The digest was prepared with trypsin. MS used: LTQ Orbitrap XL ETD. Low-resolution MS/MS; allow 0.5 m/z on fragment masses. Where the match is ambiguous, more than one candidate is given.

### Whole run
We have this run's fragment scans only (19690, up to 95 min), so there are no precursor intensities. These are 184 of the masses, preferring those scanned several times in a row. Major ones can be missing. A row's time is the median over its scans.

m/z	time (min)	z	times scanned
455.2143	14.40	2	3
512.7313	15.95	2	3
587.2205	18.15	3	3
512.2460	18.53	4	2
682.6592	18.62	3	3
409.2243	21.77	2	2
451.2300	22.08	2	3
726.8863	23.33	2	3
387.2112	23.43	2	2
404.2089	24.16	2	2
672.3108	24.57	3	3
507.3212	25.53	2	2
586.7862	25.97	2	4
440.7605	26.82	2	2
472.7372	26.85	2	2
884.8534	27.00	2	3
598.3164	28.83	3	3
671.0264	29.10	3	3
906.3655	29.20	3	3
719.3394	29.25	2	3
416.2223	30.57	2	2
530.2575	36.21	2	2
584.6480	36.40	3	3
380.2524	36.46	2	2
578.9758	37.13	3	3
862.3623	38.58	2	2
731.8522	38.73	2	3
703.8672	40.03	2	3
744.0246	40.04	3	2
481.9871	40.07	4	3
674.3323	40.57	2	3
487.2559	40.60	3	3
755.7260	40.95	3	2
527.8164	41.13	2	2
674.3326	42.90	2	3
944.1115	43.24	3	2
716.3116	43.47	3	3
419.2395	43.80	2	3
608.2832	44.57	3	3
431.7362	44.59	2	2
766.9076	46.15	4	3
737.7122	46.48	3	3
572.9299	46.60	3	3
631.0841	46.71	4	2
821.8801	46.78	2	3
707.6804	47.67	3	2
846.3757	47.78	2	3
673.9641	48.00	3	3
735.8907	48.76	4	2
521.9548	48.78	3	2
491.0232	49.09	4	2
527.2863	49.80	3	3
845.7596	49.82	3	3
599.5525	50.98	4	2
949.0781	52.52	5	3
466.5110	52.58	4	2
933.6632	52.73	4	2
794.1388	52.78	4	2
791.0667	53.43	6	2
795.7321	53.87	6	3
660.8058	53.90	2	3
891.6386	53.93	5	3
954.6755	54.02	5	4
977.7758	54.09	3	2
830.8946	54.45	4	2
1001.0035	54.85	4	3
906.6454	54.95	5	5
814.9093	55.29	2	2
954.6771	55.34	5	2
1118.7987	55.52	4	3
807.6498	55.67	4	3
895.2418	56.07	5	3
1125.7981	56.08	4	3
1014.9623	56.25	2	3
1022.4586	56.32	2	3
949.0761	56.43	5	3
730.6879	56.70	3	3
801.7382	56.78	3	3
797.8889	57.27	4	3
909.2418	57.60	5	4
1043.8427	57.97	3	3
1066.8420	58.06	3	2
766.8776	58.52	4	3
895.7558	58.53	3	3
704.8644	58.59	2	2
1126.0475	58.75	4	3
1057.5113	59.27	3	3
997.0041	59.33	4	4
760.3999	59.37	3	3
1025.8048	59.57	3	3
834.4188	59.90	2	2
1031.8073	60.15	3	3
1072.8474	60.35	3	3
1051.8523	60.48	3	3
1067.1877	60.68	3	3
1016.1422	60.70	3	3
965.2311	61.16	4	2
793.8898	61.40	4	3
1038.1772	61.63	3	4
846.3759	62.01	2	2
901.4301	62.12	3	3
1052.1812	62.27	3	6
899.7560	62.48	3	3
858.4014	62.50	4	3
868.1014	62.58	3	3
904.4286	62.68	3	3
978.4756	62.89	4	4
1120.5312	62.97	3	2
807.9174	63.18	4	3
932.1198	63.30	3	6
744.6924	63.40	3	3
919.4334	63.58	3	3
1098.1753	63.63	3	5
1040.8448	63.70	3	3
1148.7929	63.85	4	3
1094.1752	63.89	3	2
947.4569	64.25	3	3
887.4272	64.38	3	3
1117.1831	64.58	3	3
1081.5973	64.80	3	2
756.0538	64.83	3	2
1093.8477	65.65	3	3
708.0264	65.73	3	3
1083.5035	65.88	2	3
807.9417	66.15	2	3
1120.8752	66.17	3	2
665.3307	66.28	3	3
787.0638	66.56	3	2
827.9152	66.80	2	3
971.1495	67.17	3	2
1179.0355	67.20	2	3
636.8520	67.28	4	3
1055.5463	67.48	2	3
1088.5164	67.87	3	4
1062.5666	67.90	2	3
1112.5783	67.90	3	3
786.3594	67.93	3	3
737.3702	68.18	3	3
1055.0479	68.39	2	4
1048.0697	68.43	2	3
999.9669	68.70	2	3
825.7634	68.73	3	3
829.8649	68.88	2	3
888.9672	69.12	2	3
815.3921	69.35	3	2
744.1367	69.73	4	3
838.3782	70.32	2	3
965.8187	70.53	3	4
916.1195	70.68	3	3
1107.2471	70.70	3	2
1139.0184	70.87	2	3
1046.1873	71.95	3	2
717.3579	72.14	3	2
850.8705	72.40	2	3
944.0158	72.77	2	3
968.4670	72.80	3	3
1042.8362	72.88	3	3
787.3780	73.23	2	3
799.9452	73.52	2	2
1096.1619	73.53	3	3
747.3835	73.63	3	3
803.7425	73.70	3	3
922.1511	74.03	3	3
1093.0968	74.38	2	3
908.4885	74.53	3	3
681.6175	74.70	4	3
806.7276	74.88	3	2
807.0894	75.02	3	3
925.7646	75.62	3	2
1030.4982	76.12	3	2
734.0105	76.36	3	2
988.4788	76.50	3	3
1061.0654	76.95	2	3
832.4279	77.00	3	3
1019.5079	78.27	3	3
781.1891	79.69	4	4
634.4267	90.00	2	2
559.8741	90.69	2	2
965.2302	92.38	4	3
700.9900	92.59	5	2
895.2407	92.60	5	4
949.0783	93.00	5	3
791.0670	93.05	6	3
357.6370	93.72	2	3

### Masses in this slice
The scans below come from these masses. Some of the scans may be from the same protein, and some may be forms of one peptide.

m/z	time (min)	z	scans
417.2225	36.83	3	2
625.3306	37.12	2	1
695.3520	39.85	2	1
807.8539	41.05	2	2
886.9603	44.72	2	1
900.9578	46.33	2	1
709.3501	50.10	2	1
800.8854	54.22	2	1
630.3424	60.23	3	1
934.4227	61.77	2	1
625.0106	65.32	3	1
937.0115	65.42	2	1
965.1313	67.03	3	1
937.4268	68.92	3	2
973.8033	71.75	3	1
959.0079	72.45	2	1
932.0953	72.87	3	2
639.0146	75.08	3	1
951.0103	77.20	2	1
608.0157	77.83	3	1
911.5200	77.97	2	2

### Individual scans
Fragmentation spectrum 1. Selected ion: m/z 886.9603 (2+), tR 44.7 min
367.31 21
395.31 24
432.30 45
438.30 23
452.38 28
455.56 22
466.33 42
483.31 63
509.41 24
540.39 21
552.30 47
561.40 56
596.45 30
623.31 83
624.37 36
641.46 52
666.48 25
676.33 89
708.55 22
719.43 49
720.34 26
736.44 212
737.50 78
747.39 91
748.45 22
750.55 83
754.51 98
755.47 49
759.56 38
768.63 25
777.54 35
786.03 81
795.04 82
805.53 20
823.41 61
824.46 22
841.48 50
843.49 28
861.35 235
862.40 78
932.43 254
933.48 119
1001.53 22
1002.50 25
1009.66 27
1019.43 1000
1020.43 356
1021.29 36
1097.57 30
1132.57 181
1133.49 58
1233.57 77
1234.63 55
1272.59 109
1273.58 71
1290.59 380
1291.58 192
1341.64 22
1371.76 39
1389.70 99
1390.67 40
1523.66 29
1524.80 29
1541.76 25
Peak assignments:
mz,ion
432.30,y4+
561.40,y5+
676.33,y6+
747.39,y7+
861.35,y8+
932.43,y9+
1019.43,y10+
1132.57,y11+
1233.57,y12+
1290.59,y13+
1389.70,y14+
759.56,y15++
795.04,y16++
483.31,b5+
540.39,b6+
641.46,b7+
754.51,b8+
841.48,b9+
1097.57,b12+
1341.64,b14+
1541.76,b16+
843.49,y8-H2O+
1001.53,y10-H2O+
1002.50,y10-NH3+
1272.59,y13-H2O+
1371.76,y14-H2O+
750.55,y15-H2O++
786.03,y16-H2O++
367.31,b4-NH3+
466.33,b5-NH3+
623.31,b7-H2O+
736.44,b8-H2O+
823.41,b9-H2O+
1009.66,b11-NH3+
748.45,y7+ isotope
755.47,b8+ isotope
862.40,y8+ isotope
933.48,y9+ isotope
1020.43,y10+ isotope
1133.49,y11+ isotope
1234.63,y12+ isotope
1291.58,y13+ isotope
1390.67,y14+ isotope
Proposed peptide: AIAQVGTISANADETVGR
Est. probability: 0.99
Next best: none

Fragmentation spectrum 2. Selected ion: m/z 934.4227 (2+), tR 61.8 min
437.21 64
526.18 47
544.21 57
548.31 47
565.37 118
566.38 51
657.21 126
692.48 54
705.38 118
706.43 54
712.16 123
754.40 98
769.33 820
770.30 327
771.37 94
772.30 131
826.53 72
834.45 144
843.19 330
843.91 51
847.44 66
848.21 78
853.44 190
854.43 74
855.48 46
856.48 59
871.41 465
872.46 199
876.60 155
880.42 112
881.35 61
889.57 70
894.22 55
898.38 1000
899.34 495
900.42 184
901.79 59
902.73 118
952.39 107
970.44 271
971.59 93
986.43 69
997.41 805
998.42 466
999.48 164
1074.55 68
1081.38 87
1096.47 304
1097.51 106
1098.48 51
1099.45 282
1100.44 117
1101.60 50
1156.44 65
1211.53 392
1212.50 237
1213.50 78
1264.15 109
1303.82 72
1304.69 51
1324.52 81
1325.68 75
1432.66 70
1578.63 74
Peak assignments:
mz,ion
437.21,y3+
565.37,y4+
712.16,y5+
769.33,y6+
898.38,y7+
997.41,y8+
1096.47,y9+
1211.53,y10+
1324.52,y11+
544.21,b5+
657.21,b6+
772.30,b7+
871.41,b8+
970.44,b9+
1099.45,b10+
1156.44,b11+
1578.63,b14+
548.31,y4-NH3+
880.42,y7-H2O+
526.18,b5-H2O+
754.40,b7-H2O+
853.44,b8-H2O+
952.39,b9-H2O+
1081.38,b10-H2O+
566.38,y4+ isotope
770.30,y6+ isotope
854.43,b8-H2O+ isotope
872.46,b8+ isotope
899.34,y7+ isotope
971.59,b9+ isotope
998.42,y8+ isotope
1097.51,y9+ isotope
1100.44,b10+ isotope
1212.50,y10+ isotope
1325.68,y11+ isotope
Proposed peptide: GLEDELDVVEGM(+15.99)QFDR
Est. probability: 0.99
Next best: none

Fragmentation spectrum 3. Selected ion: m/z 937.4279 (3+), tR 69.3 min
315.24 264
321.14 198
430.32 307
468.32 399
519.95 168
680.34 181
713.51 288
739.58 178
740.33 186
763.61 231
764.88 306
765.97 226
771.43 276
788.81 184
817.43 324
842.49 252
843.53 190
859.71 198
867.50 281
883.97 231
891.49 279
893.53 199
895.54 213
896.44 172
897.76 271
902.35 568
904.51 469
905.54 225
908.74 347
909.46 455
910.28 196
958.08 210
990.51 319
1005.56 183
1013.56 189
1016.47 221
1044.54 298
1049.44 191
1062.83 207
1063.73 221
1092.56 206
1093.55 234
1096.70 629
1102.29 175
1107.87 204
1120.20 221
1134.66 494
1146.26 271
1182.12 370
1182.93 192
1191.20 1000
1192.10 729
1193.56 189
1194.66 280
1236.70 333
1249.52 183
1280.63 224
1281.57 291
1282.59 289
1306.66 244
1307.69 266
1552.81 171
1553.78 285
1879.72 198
Peak assignments:
mz,ion
315.24,y3+
430.32,y4+
713.51,y7+
1044.54,y10+
1013.56,b11+
883.97,b18++
1879.72,b19+
1049.44,b21++
1134.66,b23++
1191.20,b24++
842.49,y8-H2O+
909.46,b10-NH3+
1182.12,b24-H2O++
910.28,b10-NH3+ isotope
Proposed peptide: SGTGSFGFNASTGEYGDMIAM(+15.99)GILDPAK
Est. probability: 0.90
Next best: none

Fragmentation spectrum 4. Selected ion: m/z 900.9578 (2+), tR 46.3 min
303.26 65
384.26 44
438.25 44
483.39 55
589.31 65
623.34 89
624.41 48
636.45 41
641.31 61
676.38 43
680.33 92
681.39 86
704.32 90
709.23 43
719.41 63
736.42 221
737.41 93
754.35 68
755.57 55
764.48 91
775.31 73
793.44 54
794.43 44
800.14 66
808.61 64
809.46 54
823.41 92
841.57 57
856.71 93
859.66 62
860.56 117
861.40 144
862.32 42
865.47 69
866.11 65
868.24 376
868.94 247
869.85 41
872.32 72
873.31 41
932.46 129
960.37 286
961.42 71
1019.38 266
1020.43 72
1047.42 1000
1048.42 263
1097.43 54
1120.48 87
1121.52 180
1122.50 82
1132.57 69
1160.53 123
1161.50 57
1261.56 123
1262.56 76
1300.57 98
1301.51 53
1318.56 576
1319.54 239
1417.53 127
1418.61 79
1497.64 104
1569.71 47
Compared with scan 1, this peptide measures about 28.00 Da heavier. Recurring here: scan 1's b5+, b7+, b8+, b9+ and b12+. Shifted by that mass: scan 1's b16+ to 1569.71, y5+ to 589.31, y6+ to 704.32, y7+ to 775.31, y9+ to 960.37.
Peak assignments:
mz,ion
589.31,y5+
704.32,y6+
775.31,y7+
960.37,y9+
1047.42,y10+
1160.53,y11+
1261.56,y12+
1318.56,y13+
1417.53,y14+
709.23,y14++
865.47,y17++
384.26,b4+
483.39,b5+
641.31,b7+
754.35,b8+
841.57,b9+
1097.43,b12+
1569.71,b16+
872.32,y8-NH3+
1300.57,y13-H2O+
764.48,y15-H2O++
623.34,b7-H2O+
736.42,b8-H2O+
823.41,b9-H2O+
873.31,y8-NH3+ isotope
961.42,y9+ isotope
1048.42,y10+ isotope
1161.50,y11+ isotope
1262.56,y12+ isotope
1319.54,y13+ isotope
1418.61,y14+ isotope
Proposed peptide: AIAQVGTISANADET(+27.99)VGR
Est. probability: 0.85
Next best: none

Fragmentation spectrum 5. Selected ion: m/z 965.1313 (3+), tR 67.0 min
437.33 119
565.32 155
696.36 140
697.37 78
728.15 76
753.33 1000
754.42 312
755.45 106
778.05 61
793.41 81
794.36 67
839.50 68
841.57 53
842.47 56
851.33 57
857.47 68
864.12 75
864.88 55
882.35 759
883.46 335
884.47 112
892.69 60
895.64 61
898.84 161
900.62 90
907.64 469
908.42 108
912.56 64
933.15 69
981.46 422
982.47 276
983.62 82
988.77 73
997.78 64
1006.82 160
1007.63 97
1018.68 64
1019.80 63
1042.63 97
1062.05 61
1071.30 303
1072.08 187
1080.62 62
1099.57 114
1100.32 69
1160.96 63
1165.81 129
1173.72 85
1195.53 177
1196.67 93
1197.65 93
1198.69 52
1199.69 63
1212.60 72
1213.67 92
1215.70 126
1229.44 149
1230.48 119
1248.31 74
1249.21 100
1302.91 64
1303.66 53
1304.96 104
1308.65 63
Peak assignments:
mz,ion
437.33,y3+
565.32,y4+
696.36,y5+
753.33,y6+
882.35,y7+
981.46,y8+
1080.62,y9+
1195.53,y10+
1308.65,y11+
1248.31,y22++
1304.96,y23++
857.47,b8+
1042.63,b10+
1212.60,b12+
793.41,b15++
907.64,b17++
1006.82,b19++
1071.30,b20++
1229.44,b23++
839.50,b8-H2O+
1062.05,b20-H2O++
1099.57,b11+ or b21++
697.37,y5+ isotope
754.42,y6+ isotope
883.46,y7+ isotope
982.47,y8+ isotope
1196.67,y10+ isotope
Proposed peptide: EGVITVEEGKGLEDELDVVEGMQFDR
Est. probability: 0.99
Next best: none

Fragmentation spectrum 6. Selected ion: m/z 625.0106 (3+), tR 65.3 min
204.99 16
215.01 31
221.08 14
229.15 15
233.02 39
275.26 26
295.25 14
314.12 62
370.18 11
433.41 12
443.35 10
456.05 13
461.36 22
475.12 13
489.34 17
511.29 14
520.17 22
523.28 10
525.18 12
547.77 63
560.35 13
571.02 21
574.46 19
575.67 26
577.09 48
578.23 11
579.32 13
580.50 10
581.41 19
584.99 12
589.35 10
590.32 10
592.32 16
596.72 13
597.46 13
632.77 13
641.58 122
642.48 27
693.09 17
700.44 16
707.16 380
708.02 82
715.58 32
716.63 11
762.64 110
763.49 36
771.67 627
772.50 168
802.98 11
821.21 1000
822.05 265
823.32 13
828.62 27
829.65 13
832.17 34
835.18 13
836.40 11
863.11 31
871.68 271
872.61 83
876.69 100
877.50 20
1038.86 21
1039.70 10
Peak assignments:
mz,ion
275.26,y2+
715.58,y6+
828.62,y7+
1038.86,y9+
520.17,y9++
577.09,y10++
641.58,y11++
707.16,y12++
771.67,y13++
821.21,y14++
547.77,y14+++
871.68,y15++
233.02,b2+
461.36,b4+
762.64,y13-H2O++
215.01,b2-H2O+
314.12,b3-H2O+
571.02,b10-H2O++
716.63,y6+ isotope
829.65,y7+ isotope
1039.70,y9+ isotope
Proposed peptide: MTVEMENPLILLVDKK
Est. probability: 0.99
Next best: none

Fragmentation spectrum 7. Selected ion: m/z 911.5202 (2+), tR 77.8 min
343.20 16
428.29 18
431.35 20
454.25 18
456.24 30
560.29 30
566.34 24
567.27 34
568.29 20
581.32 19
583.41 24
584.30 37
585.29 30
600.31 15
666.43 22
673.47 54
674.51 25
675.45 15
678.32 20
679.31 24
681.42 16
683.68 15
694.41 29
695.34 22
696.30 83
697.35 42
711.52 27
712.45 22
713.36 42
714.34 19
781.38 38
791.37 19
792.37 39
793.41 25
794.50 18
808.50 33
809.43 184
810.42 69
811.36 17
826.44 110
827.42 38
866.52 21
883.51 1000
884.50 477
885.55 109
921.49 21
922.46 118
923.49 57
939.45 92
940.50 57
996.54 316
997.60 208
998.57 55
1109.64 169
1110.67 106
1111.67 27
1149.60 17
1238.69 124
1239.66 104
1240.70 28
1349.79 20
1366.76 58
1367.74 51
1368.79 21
Peak assignments:
mz,ion
431.35,y4+
560.29,y5+
673.47,y6+
883.51,y8+
996.54,y9+
1109.64,y10+
1238.69,y11+
1366.76,y12+
456.24,b4+
584.30,b5+
713.36,b6+
826.44,b7+
939.45,b8+
1149.60,b10+
866.52,y8-NH3+
566.34,b5-H2O+
567.27,b5-NH3+
696.30,b6-NH3+
808.50,b7-H2O+
809.43,b7-NH3+
921.49,b8-H2O+
922.46,b8-NH3+
674.51,y6+ isotope
697.35,b6-NH3+ isotope
714.34,b6+ isotope
810.42,b7-NH3+ isotope
827.42,b7+ isotope
884.50,y8+ isotope
923.49,b8-NH3+ isotope
940.50,b8+ isotope
997.60,y9+ isotope
1110.67,y10+ isotope
1239.66,y11+ isotope
1367.74,y12+ isotope
Proposed peptide: IDNLQELLPILENVAK
Est. probability: 0.99
Next best: none

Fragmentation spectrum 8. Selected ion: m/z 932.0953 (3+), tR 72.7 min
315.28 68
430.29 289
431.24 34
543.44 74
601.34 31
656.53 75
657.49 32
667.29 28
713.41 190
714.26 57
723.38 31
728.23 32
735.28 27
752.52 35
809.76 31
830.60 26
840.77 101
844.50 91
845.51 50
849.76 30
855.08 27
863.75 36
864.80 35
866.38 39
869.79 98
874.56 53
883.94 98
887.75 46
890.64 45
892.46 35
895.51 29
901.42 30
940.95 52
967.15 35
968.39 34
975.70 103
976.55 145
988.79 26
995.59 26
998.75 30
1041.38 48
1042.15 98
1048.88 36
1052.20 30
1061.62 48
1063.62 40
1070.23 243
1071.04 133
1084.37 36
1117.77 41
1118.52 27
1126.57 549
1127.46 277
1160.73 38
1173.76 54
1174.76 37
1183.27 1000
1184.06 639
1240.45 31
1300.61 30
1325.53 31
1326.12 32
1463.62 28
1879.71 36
Against scan 3, the neutral mass is about 16.00 Da lighter. Shared peaks include that scan's b18++, b19+, y3+ and y4+. Moved by the same mass, divided by the ion's charge: scan 3's b23++ to 1126.57, b24++ to 1183.27.
Peak assignments:
mz,ion
315.28,y3+
430.29,y4+
543.44,y5+
656.53,y6+
844.50,y8+
840.77,y16++
1300.61,b14+
1463.62,b15+
883.94,b18++
1879.71,b19+
975.70,b20++
1070.23,b22++
1126.57,b23++
1183.27,b24++
967.15,b20-H2O++
713.41,y7+ or a8+
431.24,y4+ isotope
657.49,y6+ isotope
845.51,y8+ isotope
Proposed peptide: SGTGSFGFNASTGEYGDMIAMGILDPAK
Est. probability: 0.90
Next best: none

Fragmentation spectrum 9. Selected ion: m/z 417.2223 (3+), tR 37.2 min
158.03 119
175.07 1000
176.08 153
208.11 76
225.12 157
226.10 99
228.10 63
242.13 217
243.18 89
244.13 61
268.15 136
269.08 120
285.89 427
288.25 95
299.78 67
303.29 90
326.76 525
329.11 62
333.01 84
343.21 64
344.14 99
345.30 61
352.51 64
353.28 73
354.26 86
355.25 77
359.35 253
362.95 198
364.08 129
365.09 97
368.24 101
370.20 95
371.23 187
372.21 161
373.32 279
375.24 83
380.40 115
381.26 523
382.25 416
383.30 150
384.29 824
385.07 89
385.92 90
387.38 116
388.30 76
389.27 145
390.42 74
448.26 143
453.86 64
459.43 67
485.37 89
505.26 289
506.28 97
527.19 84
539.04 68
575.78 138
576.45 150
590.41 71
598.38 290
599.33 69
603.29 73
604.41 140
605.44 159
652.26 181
Peak assignments:
mz,ion
175.07,y1+
448.26,y4+
505.26,y5+
652.26,y6+
326.76,y6++
485.37,b5+
598.38,b6+
299.78,b6++
373.32,b7++
459.43,b9++
368.24,b4-H2O+
506.28,y5+ isotope
599.33,b6+ isotope
Proposed peptide: AAKDVLFGDSAR
Est. probability: 0.99
Next best: none

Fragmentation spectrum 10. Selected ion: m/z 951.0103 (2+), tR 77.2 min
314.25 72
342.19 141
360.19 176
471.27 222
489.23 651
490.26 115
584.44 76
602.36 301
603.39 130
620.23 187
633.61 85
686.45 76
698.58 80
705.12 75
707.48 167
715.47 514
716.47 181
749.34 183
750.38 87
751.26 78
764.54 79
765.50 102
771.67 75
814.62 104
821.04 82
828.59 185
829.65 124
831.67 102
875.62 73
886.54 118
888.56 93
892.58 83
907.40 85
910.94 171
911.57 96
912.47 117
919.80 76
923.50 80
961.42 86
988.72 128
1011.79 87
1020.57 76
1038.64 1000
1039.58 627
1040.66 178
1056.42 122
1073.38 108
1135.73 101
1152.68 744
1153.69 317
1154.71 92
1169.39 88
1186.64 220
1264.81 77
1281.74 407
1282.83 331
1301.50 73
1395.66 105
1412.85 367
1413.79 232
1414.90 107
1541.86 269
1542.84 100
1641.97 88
Relative to scan 6, this peptide measures about 28.00 Da heavier. Shared peaks include that scan's y6+, y7+, y9+, y13++ and y14++.
Peak assignments:
mz,ion
602.36,y5+
715.47,y6+
828.59,y7+
1038.64,y9+
1152.68,y10+
1281.74,y11+
1412.85,y12+
1541.86,y13+
771.67,y13++
821.04,y14++
360.19,b3+
620.23,b5+
749.34,b6+
1073.38,b9+
1186.64,b10+
584.44,y5-H2O+
923.50,y8-H2O+
1020.57,y9-H2O+
1135.73,y10-NH3+
1264.81,y11-NH3+
342.19,b3-H2O+
1056.42,b9-NH3+
1395.66,b12-NH3+
489.23,b4+ or y4+
603.39,y5+ isotope
716.47,y6+ isotope
750.38,b6+ isotope
829.65,y7+ isotope
1039.58,y9+ isotope
1153.69,y10+ isotope
1282.83,y11+ isotope
1413.79,y12+ isotope
1542.84,y13+ isotope
Proposed peptide: MT(+27.99)VEMENPLILLVDKK
Est. probability: 0.50
Next best: (+27.99)-MTVEMENPLILLVDKK (prob. 0.35)
The peaks do not settle the modification site.

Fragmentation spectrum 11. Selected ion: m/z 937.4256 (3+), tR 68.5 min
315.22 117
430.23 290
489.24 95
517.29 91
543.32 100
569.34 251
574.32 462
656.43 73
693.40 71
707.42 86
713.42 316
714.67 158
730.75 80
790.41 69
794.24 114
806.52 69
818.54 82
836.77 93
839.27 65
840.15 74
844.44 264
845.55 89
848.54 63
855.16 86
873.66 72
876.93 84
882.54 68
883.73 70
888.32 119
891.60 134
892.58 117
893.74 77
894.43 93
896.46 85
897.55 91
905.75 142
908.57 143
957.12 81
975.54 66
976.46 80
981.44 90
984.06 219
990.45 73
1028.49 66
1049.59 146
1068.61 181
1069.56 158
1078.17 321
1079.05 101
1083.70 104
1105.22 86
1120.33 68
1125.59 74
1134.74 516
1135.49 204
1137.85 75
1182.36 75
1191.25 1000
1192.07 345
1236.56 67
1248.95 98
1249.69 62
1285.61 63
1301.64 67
The same precursor as scan 3. A modification may sit on another residue here, which would move the fragments between the two sites. Recurring here: scan 3's b21++, b23++, b24++, y3+, y4+ and y7+.
Peak assignments:
mz,ion
315.22,y3+
430.23,y4+
543.32,y5+
656.43,y6+
713.42,y7+
844.44,y8+
1028.49,y10+
818.54,b17++
984.06,b20++
1049.59,b21++
1078.17,b22++
1134.74,b23++
1191.25,b24++
1248.95,b25++
897.55,y9-H2O+
1125.59,b23-H2O++
845.55,y8+ isotope
Proposed peptide: SGTGSFGFNASTGEYGDM(+15.99)IAMGILDPAK
Est. probability: 0.90
Next best: none

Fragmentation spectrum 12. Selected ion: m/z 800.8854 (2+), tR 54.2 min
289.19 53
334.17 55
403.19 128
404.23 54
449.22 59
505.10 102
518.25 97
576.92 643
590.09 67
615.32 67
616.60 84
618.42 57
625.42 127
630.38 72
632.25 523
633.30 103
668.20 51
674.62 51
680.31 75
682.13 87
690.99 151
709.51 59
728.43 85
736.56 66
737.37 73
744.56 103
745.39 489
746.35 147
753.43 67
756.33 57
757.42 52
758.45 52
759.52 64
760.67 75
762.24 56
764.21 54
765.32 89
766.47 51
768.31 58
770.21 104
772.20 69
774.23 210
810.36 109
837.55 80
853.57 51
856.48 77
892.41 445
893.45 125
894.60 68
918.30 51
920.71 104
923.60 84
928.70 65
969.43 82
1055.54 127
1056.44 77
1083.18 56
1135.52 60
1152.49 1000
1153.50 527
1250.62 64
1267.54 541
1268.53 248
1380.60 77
Peak assignments:
mz,ion
518.25,y4+
632.25,y5+
745.39,y6+
892.41,y7+
1055.54,y8+
1152.49,y9+
576.92,y9++
1267.54,y10+
1380.60,y11+
690.99,y11++
334.17,b3+
449.22,b4+
856.48,b7+
969.43,b8+
615.32,y5-NH3+
1135.52,y9-NH3+
1250.62,y10-NH3+
625.42,y10-H2O++
633.30,y5+ isotope
746.35,y6+ isotope
893.45,y7+ isotope
1056.44,y8+ isotope
1153.50,y9+ isotope
1268.53,y10+ isotope
Proposed peptide: GYLS(+27.99)PYFINNQEK
Est. probability: 0.90
Next best: none

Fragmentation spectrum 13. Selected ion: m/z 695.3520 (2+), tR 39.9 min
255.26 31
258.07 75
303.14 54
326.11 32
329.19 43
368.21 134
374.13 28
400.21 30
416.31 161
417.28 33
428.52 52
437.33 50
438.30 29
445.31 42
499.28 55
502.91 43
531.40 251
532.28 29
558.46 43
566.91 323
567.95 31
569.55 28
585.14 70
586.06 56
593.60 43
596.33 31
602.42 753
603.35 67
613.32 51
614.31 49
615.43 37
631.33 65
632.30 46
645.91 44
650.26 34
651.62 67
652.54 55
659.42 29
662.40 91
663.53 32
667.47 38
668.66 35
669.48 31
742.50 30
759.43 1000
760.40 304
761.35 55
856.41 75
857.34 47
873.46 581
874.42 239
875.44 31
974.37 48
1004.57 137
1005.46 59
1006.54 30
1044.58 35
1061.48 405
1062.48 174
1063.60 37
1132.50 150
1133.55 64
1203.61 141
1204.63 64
Peak assignments:
mz,ion
303.14,y2+
416.31,y3+
662.40,y5+
759.43,y6+
873.46,y7+
437.33,y7++
1004.57,y8+
502.91,y8++
1061.48,y9+
1132.50,y10+
566.91,y10++
1203.61,y11+
602.42,y11++
258.07,b3+
329.19,b4+
631.33,b7+
974.37,b10+
742.50,y6-NH3+
856.41,y7-NH3+
1044.58,y9-NH3+
368.21,b5-H2O+
499.28,b6-H2O+
613.32,b7-H2O+
531.40,y4+ or y9++
417.28,y3+ isotope
663.53,y5+ isotope
760.40,y6+ isotope
857.34,y7-NH3+ isotope
874.42,y7+ isotope
1005.46,y8+ isotope
1062.48,y9+ isotope
1133.55,y10+ isotope
1204.63,y11+ isotope
Proposed peptide: SVAAGMNPMDLKR
Est. probability: 0.99
Next best: none

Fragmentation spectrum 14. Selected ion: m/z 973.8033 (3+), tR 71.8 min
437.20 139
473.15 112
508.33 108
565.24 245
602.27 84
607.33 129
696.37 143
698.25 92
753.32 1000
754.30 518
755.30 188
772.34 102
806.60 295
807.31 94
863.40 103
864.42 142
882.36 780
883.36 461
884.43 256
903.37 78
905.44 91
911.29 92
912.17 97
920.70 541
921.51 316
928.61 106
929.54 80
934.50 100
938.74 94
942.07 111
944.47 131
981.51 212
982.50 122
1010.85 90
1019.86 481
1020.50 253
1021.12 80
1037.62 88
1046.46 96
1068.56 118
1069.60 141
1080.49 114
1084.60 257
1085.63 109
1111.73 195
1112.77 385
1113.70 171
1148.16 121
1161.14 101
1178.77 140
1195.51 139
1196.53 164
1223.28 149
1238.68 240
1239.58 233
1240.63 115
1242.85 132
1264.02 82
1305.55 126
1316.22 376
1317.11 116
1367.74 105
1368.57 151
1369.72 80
Relative to scan 5, the neutral mass is about 26.02 Da heavier. The peaks in common include that scan's y3+, y4+, y5+, y6+, y7+, y8+, y9+ and y10+. Moved by the same mass, divided by the ion's charge: that scan's b10+ to 1068.56, b12+ to 1238.68, b15++ to 806.60, b17++ to 920.70, b19++ to 1019.86.
Peak assignments:
mz,ion
437.20,y3+
565.24,y4+
696.37,y5+
753.32,y6+
882.36,y7+
981.51,y8+
1080.49,y9+
1195.51,y10+
1148.16,y20++
903.37,y24+++
1068.56,b10+
1238.68,b12+
1367.74,b13+
806.60,b15++
863.40,b16++
920.70,b17++
1019.86,b19++
1112.77,b21++
508.33,b5-H2O+
607.33,b6-H2O+
982.50,y8+ isotope
1239.58,b12+ isotope
Proposed peptide: (+26.02)-EGVITVEEGKGLEDELDVVEGMQFDR
Est. probability: 0.85
Next best: none

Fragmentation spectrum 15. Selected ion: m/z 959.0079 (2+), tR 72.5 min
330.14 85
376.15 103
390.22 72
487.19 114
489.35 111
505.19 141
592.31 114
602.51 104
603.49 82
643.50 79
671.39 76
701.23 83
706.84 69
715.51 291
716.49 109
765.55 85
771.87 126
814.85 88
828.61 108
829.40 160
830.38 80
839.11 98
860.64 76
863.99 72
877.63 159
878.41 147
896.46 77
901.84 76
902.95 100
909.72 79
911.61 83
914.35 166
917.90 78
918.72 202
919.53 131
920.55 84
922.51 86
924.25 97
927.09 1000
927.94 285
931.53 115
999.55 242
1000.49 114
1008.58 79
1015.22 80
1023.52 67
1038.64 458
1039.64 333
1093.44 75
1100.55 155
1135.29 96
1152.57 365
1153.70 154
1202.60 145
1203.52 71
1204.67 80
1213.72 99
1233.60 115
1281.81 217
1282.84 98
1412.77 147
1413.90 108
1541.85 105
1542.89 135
Against scan 6, this peptide measures about 43.99 Da heavier. Shared peaks include that scan's y6+, y7+, y9+ and y12++. Shifted by that mass: scan 6's b4+ to 505.19.
Peak assignments:
mz,ion
390.22,y3+
489.35,y4+
602.51,y5+
715.51,y6+
828.61,y7+
1038.64,y9+
1152.57,y10+
1281.81,y11+
1412.77,y12+
706.84,y12++
1541.85,y13+
376.15,b3+
505.19,b4+
1202.60,b10+
487.19,b4-H2O+
716.49,y6+ isotope
1039.64,y9+ isotope
1153.70,y10+ isotope
1203.52,b10+ isotope
1282.84,y11+ isotope
1413.90,y12+ isotope
Proposed peptide: (+27.99)-M(+15.99)TVEMENPLILLVDKK
Est. probability: 0.60
Next best: M(+15.99)T(+27.99)VEMENPLILLVDKK (prob. 0.30)
The peaks do not settle the modification site.

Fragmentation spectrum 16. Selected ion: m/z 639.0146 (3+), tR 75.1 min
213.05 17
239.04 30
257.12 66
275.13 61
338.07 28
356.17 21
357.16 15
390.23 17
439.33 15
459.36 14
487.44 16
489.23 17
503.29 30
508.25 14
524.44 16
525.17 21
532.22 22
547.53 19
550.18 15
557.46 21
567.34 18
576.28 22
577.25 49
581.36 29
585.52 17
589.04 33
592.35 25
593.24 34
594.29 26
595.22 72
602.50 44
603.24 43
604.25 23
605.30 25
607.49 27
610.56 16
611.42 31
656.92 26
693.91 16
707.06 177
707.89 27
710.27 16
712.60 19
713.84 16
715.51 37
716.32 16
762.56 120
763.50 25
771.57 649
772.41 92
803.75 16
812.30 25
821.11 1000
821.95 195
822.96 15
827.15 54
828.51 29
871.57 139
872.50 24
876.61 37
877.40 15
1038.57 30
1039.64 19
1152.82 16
Against scan 6, this peptide measures about 42.01 Da heavier. Recurring here: scan 6's y6+, y7+, y9+, y12++, y13++ and y15++. Moved by the same mass: scan 6's b4+ to 503.29.
Peak assignments:
mz,ion
602.50,y5+
715.51,y6+
828.51,y7+
1038.57,y9+
707.06,y12++
771.57,y13++
871.57,y15++
503.29,b4+
762.56,y13-H2O++
356.17,b3-H2O+
821.11,y14++ or b14++
716.32,y6+ isotope
1039.64,y9+ isotope
Proposed peptide: (+42.01)-MTVEMENPLILLVDKK
Est. probability: 0.85
Next best: none

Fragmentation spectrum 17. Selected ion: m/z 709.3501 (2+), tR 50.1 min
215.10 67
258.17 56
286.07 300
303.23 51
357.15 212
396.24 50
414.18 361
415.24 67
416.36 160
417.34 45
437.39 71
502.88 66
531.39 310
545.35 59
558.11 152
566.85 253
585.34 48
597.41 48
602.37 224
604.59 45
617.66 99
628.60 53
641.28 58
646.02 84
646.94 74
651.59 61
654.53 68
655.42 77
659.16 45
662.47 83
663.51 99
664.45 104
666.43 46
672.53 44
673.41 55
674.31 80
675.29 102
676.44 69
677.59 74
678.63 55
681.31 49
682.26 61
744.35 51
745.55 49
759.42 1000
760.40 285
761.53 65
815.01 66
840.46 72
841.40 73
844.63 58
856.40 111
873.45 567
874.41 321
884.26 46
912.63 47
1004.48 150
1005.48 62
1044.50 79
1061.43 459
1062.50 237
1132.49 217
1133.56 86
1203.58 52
Relative to scan 13, this peptide measures about 28.00 Da heavier. Recurring here: scan 13's y7++, y8+, y8++, y9+, y10+, y10++, y11+ and y11++. Shifted by that mass: scan 13's b3+ to 286.07, b4+ to 357.15, b7+ to 659.16.
Peak assignments:
mz,ion
303.23,y2+
416.36,y3+
531.39,y4+
662.47,y5+
759.42,y6+
873.45,y7+
437.39,y7++
1004.48,y8+
502.88,y8++
1061.43,y9+
1132.49,y10+
566.85,y10++
1203.58,y11+
602.37,y11++
215.10,b2+
286.07,b3+
357.15,b4+
414.18,b5+
545.35,b6+
659.16,b7+
856.40,y7-NH3+
1044.50,y9-NH3+
396.24,b5-H2O+
641.28,b7-H2O+
258.17,a3+
415.24,b5+ isotope
417.34,y3+ isotope
760.40,y6+ isotope
874.41,y7+ isotope
1005.48,y8+ isotope
1062.50,y9+ isotope
1133.56,y10+ isotope
Proposed peptide: (+27.99)-SVAAGMNPMDLKR
Est. probability: 0.80
Next best: S(+27.99)VAAGMNPMDLKR (prob. 0.10)
The peaks do not settle the modification site.

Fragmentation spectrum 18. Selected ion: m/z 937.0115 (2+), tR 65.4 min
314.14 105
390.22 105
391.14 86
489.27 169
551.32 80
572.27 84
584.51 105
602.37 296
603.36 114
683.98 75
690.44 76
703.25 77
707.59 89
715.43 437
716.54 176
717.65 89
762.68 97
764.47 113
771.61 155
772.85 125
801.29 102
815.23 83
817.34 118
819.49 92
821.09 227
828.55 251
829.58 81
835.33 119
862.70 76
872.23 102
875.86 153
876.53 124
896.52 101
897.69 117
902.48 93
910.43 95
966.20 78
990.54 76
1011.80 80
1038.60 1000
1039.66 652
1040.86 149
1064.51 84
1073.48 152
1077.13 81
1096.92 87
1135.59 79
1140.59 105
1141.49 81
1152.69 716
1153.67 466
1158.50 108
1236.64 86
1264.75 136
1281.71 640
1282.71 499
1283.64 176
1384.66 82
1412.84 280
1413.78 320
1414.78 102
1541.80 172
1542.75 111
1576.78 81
The same neutral mass as scan 6, at another charge and at about the same time. The peaks in common include that scan's y6+, y7+, y9+, y13++ and y14++.
Peak assignments:
mz,ion
390.22,y3+
489.27,y4+
602.37,y5+
715.43,y6+
828.55,y7+
1038.60,y9+
1152.69,y10+
1281.71,y11+
1412.84,y12+
1541.80,y13+
771.61,y13++
821.09,y14++
835.33,b7+
1158.50,b10+
1384.66,b12+
1135.59,y10-NH3+
1264.75,y11-NH3+
862.70,y15-H2O++
314.14,b3-H2O+
703.25,b6-H2O+
817.34,b7-H2O+
1140.59,b10-H2O+
603.36,y5+ isotope
716.54,y6+ isotope
829.58,y7+ isotope
1039.66,y9+ isotope
1153.67,y10+ isotope
1282.71,y11+ isotope
1542.75,y13+ isotope
Proposed peptide: MTVEMENPLILLVDKK
Est. probability: 0.99
Next best: none

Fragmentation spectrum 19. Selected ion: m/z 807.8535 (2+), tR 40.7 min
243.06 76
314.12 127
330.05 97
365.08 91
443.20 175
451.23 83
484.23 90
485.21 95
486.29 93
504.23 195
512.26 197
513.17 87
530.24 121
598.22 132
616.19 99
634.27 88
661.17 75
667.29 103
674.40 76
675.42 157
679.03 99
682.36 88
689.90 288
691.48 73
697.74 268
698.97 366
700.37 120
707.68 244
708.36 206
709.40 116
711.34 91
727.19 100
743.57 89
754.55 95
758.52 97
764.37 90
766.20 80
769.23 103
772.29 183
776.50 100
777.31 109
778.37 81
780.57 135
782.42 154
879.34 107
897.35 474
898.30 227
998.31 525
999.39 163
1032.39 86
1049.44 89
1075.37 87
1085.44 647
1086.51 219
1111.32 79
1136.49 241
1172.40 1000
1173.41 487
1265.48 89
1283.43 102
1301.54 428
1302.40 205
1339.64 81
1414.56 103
Peak assignments:
mz,ion
504.23,y4+
667.29,y5+
782.42,y6+
897.35,y7+
998.31,y8+
1085.44,y9+
1172.40,y10+
1301.54,y11+
1414.56,y12+
772.29,y13++
314.12,b3+
443.20,b4+
530.24,b5+
1111.32,b10+
1339.64,b12+
879.34,y7-H2O+
698.97,y12-H2O++
512.26,b5-H2O+
700.37,b7-H2O+
513.17,b5-H2O+ isotope
898.30,y7+ isotope
999.39,y8+ isotope
1086.51,y9+ isotope
1173.41,y10+ isotope
1302.40,y11+ isotope
Proposed peptide: AEIESSTS(+27.99)DYDIEK
Est. probability: 0.90
Next best: none

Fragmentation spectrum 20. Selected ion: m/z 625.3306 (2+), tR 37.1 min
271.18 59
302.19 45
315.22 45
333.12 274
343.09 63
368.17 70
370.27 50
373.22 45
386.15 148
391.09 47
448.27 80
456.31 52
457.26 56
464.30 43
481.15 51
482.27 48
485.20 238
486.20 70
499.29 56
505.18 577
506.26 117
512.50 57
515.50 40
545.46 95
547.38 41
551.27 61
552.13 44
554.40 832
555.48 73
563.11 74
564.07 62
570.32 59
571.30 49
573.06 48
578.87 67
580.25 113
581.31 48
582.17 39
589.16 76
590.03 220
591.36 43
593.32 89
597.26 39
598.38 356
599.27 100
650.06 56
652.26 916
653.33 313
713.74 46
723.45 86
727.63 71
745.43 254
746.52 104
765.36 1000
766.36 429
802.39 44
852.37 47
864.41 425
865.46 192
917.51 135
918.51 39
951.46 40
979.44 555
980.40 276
Same neutral mass as scan 9, at another charge and at about the same time. Shared peaks include scan 9's b5+, b6+, y4+, y5+ and y6+.
Peak assignments:
mz,ion
333.12,y3+
448.27,y4+
505.18,y5+
652.26,y6+
765.36,y7+
864.41,y8+
979.44,y9+
554.40,y10++
590.03,y11++
271.18,b3+
386.15,b4+
485.20,b5+
598.38,b6+
745.43,b7+
802.39,b8+
917.51,b9+
315.22,y3-H2O+
545.46,y10-H2O++
368.17,b4-H2O+
580.25,b6-H2O+
457.26,a5+
570.32,a6+
486.20,b5+ isotope
506.26,y5+ isotope
599.27,b6+ isotope
653.33,y6+ isotope
746.52,b7+ isotope
766.36,y7+ isotope
865.46,y8+ isotope
918.51,b9+ isotope
980.40,y9+ isotope
Proposed peptide: AAKDVLFGDSAR
Est. probability: 0.99
Next best: none

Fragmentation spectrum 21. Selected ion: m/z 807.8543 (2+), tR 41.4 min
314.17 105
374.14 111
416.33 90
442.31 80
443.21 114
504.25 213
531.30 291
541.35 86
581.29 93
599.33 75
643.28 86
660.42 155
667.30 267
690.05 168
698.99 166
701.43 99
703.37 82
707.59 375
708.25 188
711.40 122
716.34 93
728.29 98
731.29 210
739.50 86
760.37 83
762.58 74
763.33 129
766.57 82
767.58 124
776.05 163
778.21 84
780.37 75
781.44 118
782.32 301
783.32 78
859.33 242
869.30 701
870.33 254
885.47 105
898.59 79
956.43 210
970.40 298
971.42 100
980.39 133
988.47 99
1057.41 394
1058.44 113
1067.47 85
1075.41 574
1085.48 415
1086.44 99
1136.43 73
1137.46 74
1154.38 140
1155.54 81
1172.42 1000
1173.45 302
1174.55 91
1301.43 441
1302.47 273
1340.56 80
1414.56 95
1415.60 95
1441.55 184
Same precursor as scan 19. A modification may sit on another residue here, which would move the fragments between the two sites. The peaks in common include scan 19's b4+, y4+, y5+, y6+, y9+, y10+, y11+ and y12+.
Peak assignments:
mz,ion
504.25,y4+
667.30,y5+
782.32,y6+
869.30,y7+
970.40,y8+
1085.48,y9+
1172.42,y10+
1301.43,y11+
1414.56,y12+
707.59,y12++
314.17,b3+
443.21,b4+
728.29,b7-H2O+
783.32,y6+ isotope
870.33,y7+ isotope
971.42,y8+ isotope
1086.44,y9+ isotope
1173.45,y10+ isotope
1302.47,y11+ isotope
1415.60,y12+ isotope
Proposed peptide: AEIESS(+27.99)TSDYDIEK
Est. probability: 0.50
Next best: AEIES(+27.99)STSDYDIEK (prob. 0.20); AEIESST(+27.99)SDYDIEK (prob. 0.15)
The peaks do not settle the modification site.

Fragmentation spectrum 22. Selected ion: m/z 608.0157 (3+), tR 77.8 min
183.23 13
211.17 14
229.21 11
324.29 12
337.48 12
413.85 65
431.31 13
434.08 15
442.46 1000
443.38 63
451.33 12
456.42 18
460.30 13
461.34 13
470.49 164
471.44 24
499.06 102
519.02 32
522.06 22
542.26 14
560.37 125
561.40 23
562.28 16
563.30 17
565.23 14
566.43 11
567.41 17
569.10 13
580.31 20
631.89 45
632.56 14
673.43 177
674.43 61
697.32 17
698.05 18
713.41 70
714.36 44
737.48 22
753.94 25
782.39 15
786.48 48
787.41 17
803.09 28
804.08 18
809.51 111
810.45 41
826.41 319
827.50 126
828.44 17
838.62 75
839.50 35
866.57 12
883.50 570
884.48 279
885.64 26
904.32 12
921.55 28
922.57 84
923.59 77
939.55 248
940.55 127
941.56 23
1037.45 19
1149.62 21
Same neutral mass as scan 7, in a different charge state and at about the same time. Recurring here: that scan's b6+, b7+, b8+, b10+, y5+, y6+ and y8+.
Peak assignments:
mz,ion
560.37,y5+
673.43,y6+
786.48,y7+
883.50,y8+
442.46,y8++
499.06,y9++
713.41,b6+
826.41,b7+
939.55,b8+
470.49,b8++
519.02,b9++
1149.62,b10+
631.89,b11++
803.09,b14++
838.62,b15++
809.51,b7-NH3+
921.55,b8-H2O+
922.57,b8-NH3+
561.40,y5+ isotope
674.43,y6+ isotope
787.41,y7+ isotope
810.45,b7-NH3+ isotope
827.50,b7+ isotope
884.48,y8+ isotope
940.55,b8+ isotope
Proposed peptide: IDNLQELLPILENVAK
Est. probability: 0.99
Next best: none

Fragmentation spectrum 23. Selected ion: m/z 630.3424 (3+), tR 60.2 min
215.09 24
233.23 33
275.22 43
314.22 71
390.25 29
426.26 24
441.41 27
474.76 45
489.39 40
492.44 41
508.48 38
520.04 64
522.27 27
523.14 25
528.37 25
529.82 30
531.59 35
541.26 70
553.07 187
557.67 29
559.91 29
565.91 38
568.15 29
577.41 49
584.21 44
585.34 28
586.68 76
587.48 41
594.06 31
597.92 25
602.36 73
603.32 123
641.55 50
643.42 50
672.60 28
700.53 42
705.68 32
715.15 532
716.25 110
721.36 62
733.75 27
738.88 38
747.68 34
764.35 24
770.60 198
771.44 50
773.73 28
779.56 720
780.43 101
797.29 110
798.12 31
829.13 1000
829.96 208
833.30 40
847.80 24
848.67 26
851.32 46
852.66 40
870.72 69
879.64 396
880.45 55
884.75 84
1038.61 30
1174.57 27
Relative to scan 6, the neutral mass is about 16.00 Da heavier. Shared peaks include scan 6's b2+, y2+, y9+ and y11++. Moved by the same mass, divided by the ion's charge: that scan's y12++ to 715.15, y13++ to 779.56, y14++ to 829.13, y14+++ to 553.07, y15++ to 879.64.
Peak assignments:
mz,ion
275.22,y2+
390.25,y3+
489.39,y4+
602.36,y5+
1038.61,y9+
641.55,y11++
715.15,y12++
779.56,y13++
829.13,y14++
553.07,y14+++
879.64,y15++
233.23,b2+
851.32,b7+
1174.57,b10+
770.60,y13-H2O++
215.09,b2-H2O+
833.30,b7-H2O+
Proposed peptide: MTVEM(+15.99)ENPLILLVDKK
Est. probability: 0.99
Next best: none

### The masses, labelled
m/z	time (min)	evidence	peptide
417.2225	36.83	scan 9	AAKDVLFGDSAR
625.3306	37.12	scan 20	AAKDVLFGDSAR
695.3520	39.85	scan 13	SVAAGMNPMDLKR
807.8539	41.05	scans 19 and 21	AEIESSTS(+27.99)DYDIEK
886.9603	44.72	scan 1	AIAQVGTISANADETVGR
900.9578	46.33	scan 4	AIAQVGTISANADET(+27.99)VGR
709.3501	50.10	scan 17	(+27.99)-SVAAGMNPMDLKR (site uncertain)
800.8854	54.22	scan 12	GYLS(+27.99)PYFINNQEK
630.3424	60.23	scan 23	MTVEM(+15.99)ENPLILLVDKK
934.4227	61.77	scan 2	GLEDELDVVEGM(+15.99)QFDR
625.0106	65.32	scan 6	MTVEMENPLILLVDKK
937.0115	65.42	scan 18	MTVEMENPLILLVDKK
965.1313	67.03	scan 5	EGVITVEEGKGLEDELDVVEGMQFDR
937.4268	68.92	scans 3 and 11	SGTGSFGFNASTGEYGDM(+15.99)IAMGILDPAK
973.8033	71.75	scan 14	(+26.02)-EGVITVEEGKGLEDELDVVEGMQFDR
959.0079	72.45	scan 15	(+27.99)-M(+15.99)TVEMENPLILLVDKK (site uncertain)
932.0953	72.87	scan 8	SGTGSFGFNASTGEYGDMIAMGILDPAK
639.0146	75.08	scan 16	(+42.01)-MTVEMENPLILLVDKK
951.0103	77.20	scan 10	MT(+27.99)VEMENPLILLVDKK (site uncertain)
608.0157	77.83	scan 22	IDNLQELLPILENVAK
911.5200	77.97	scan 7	IDNLQELLPILENVAK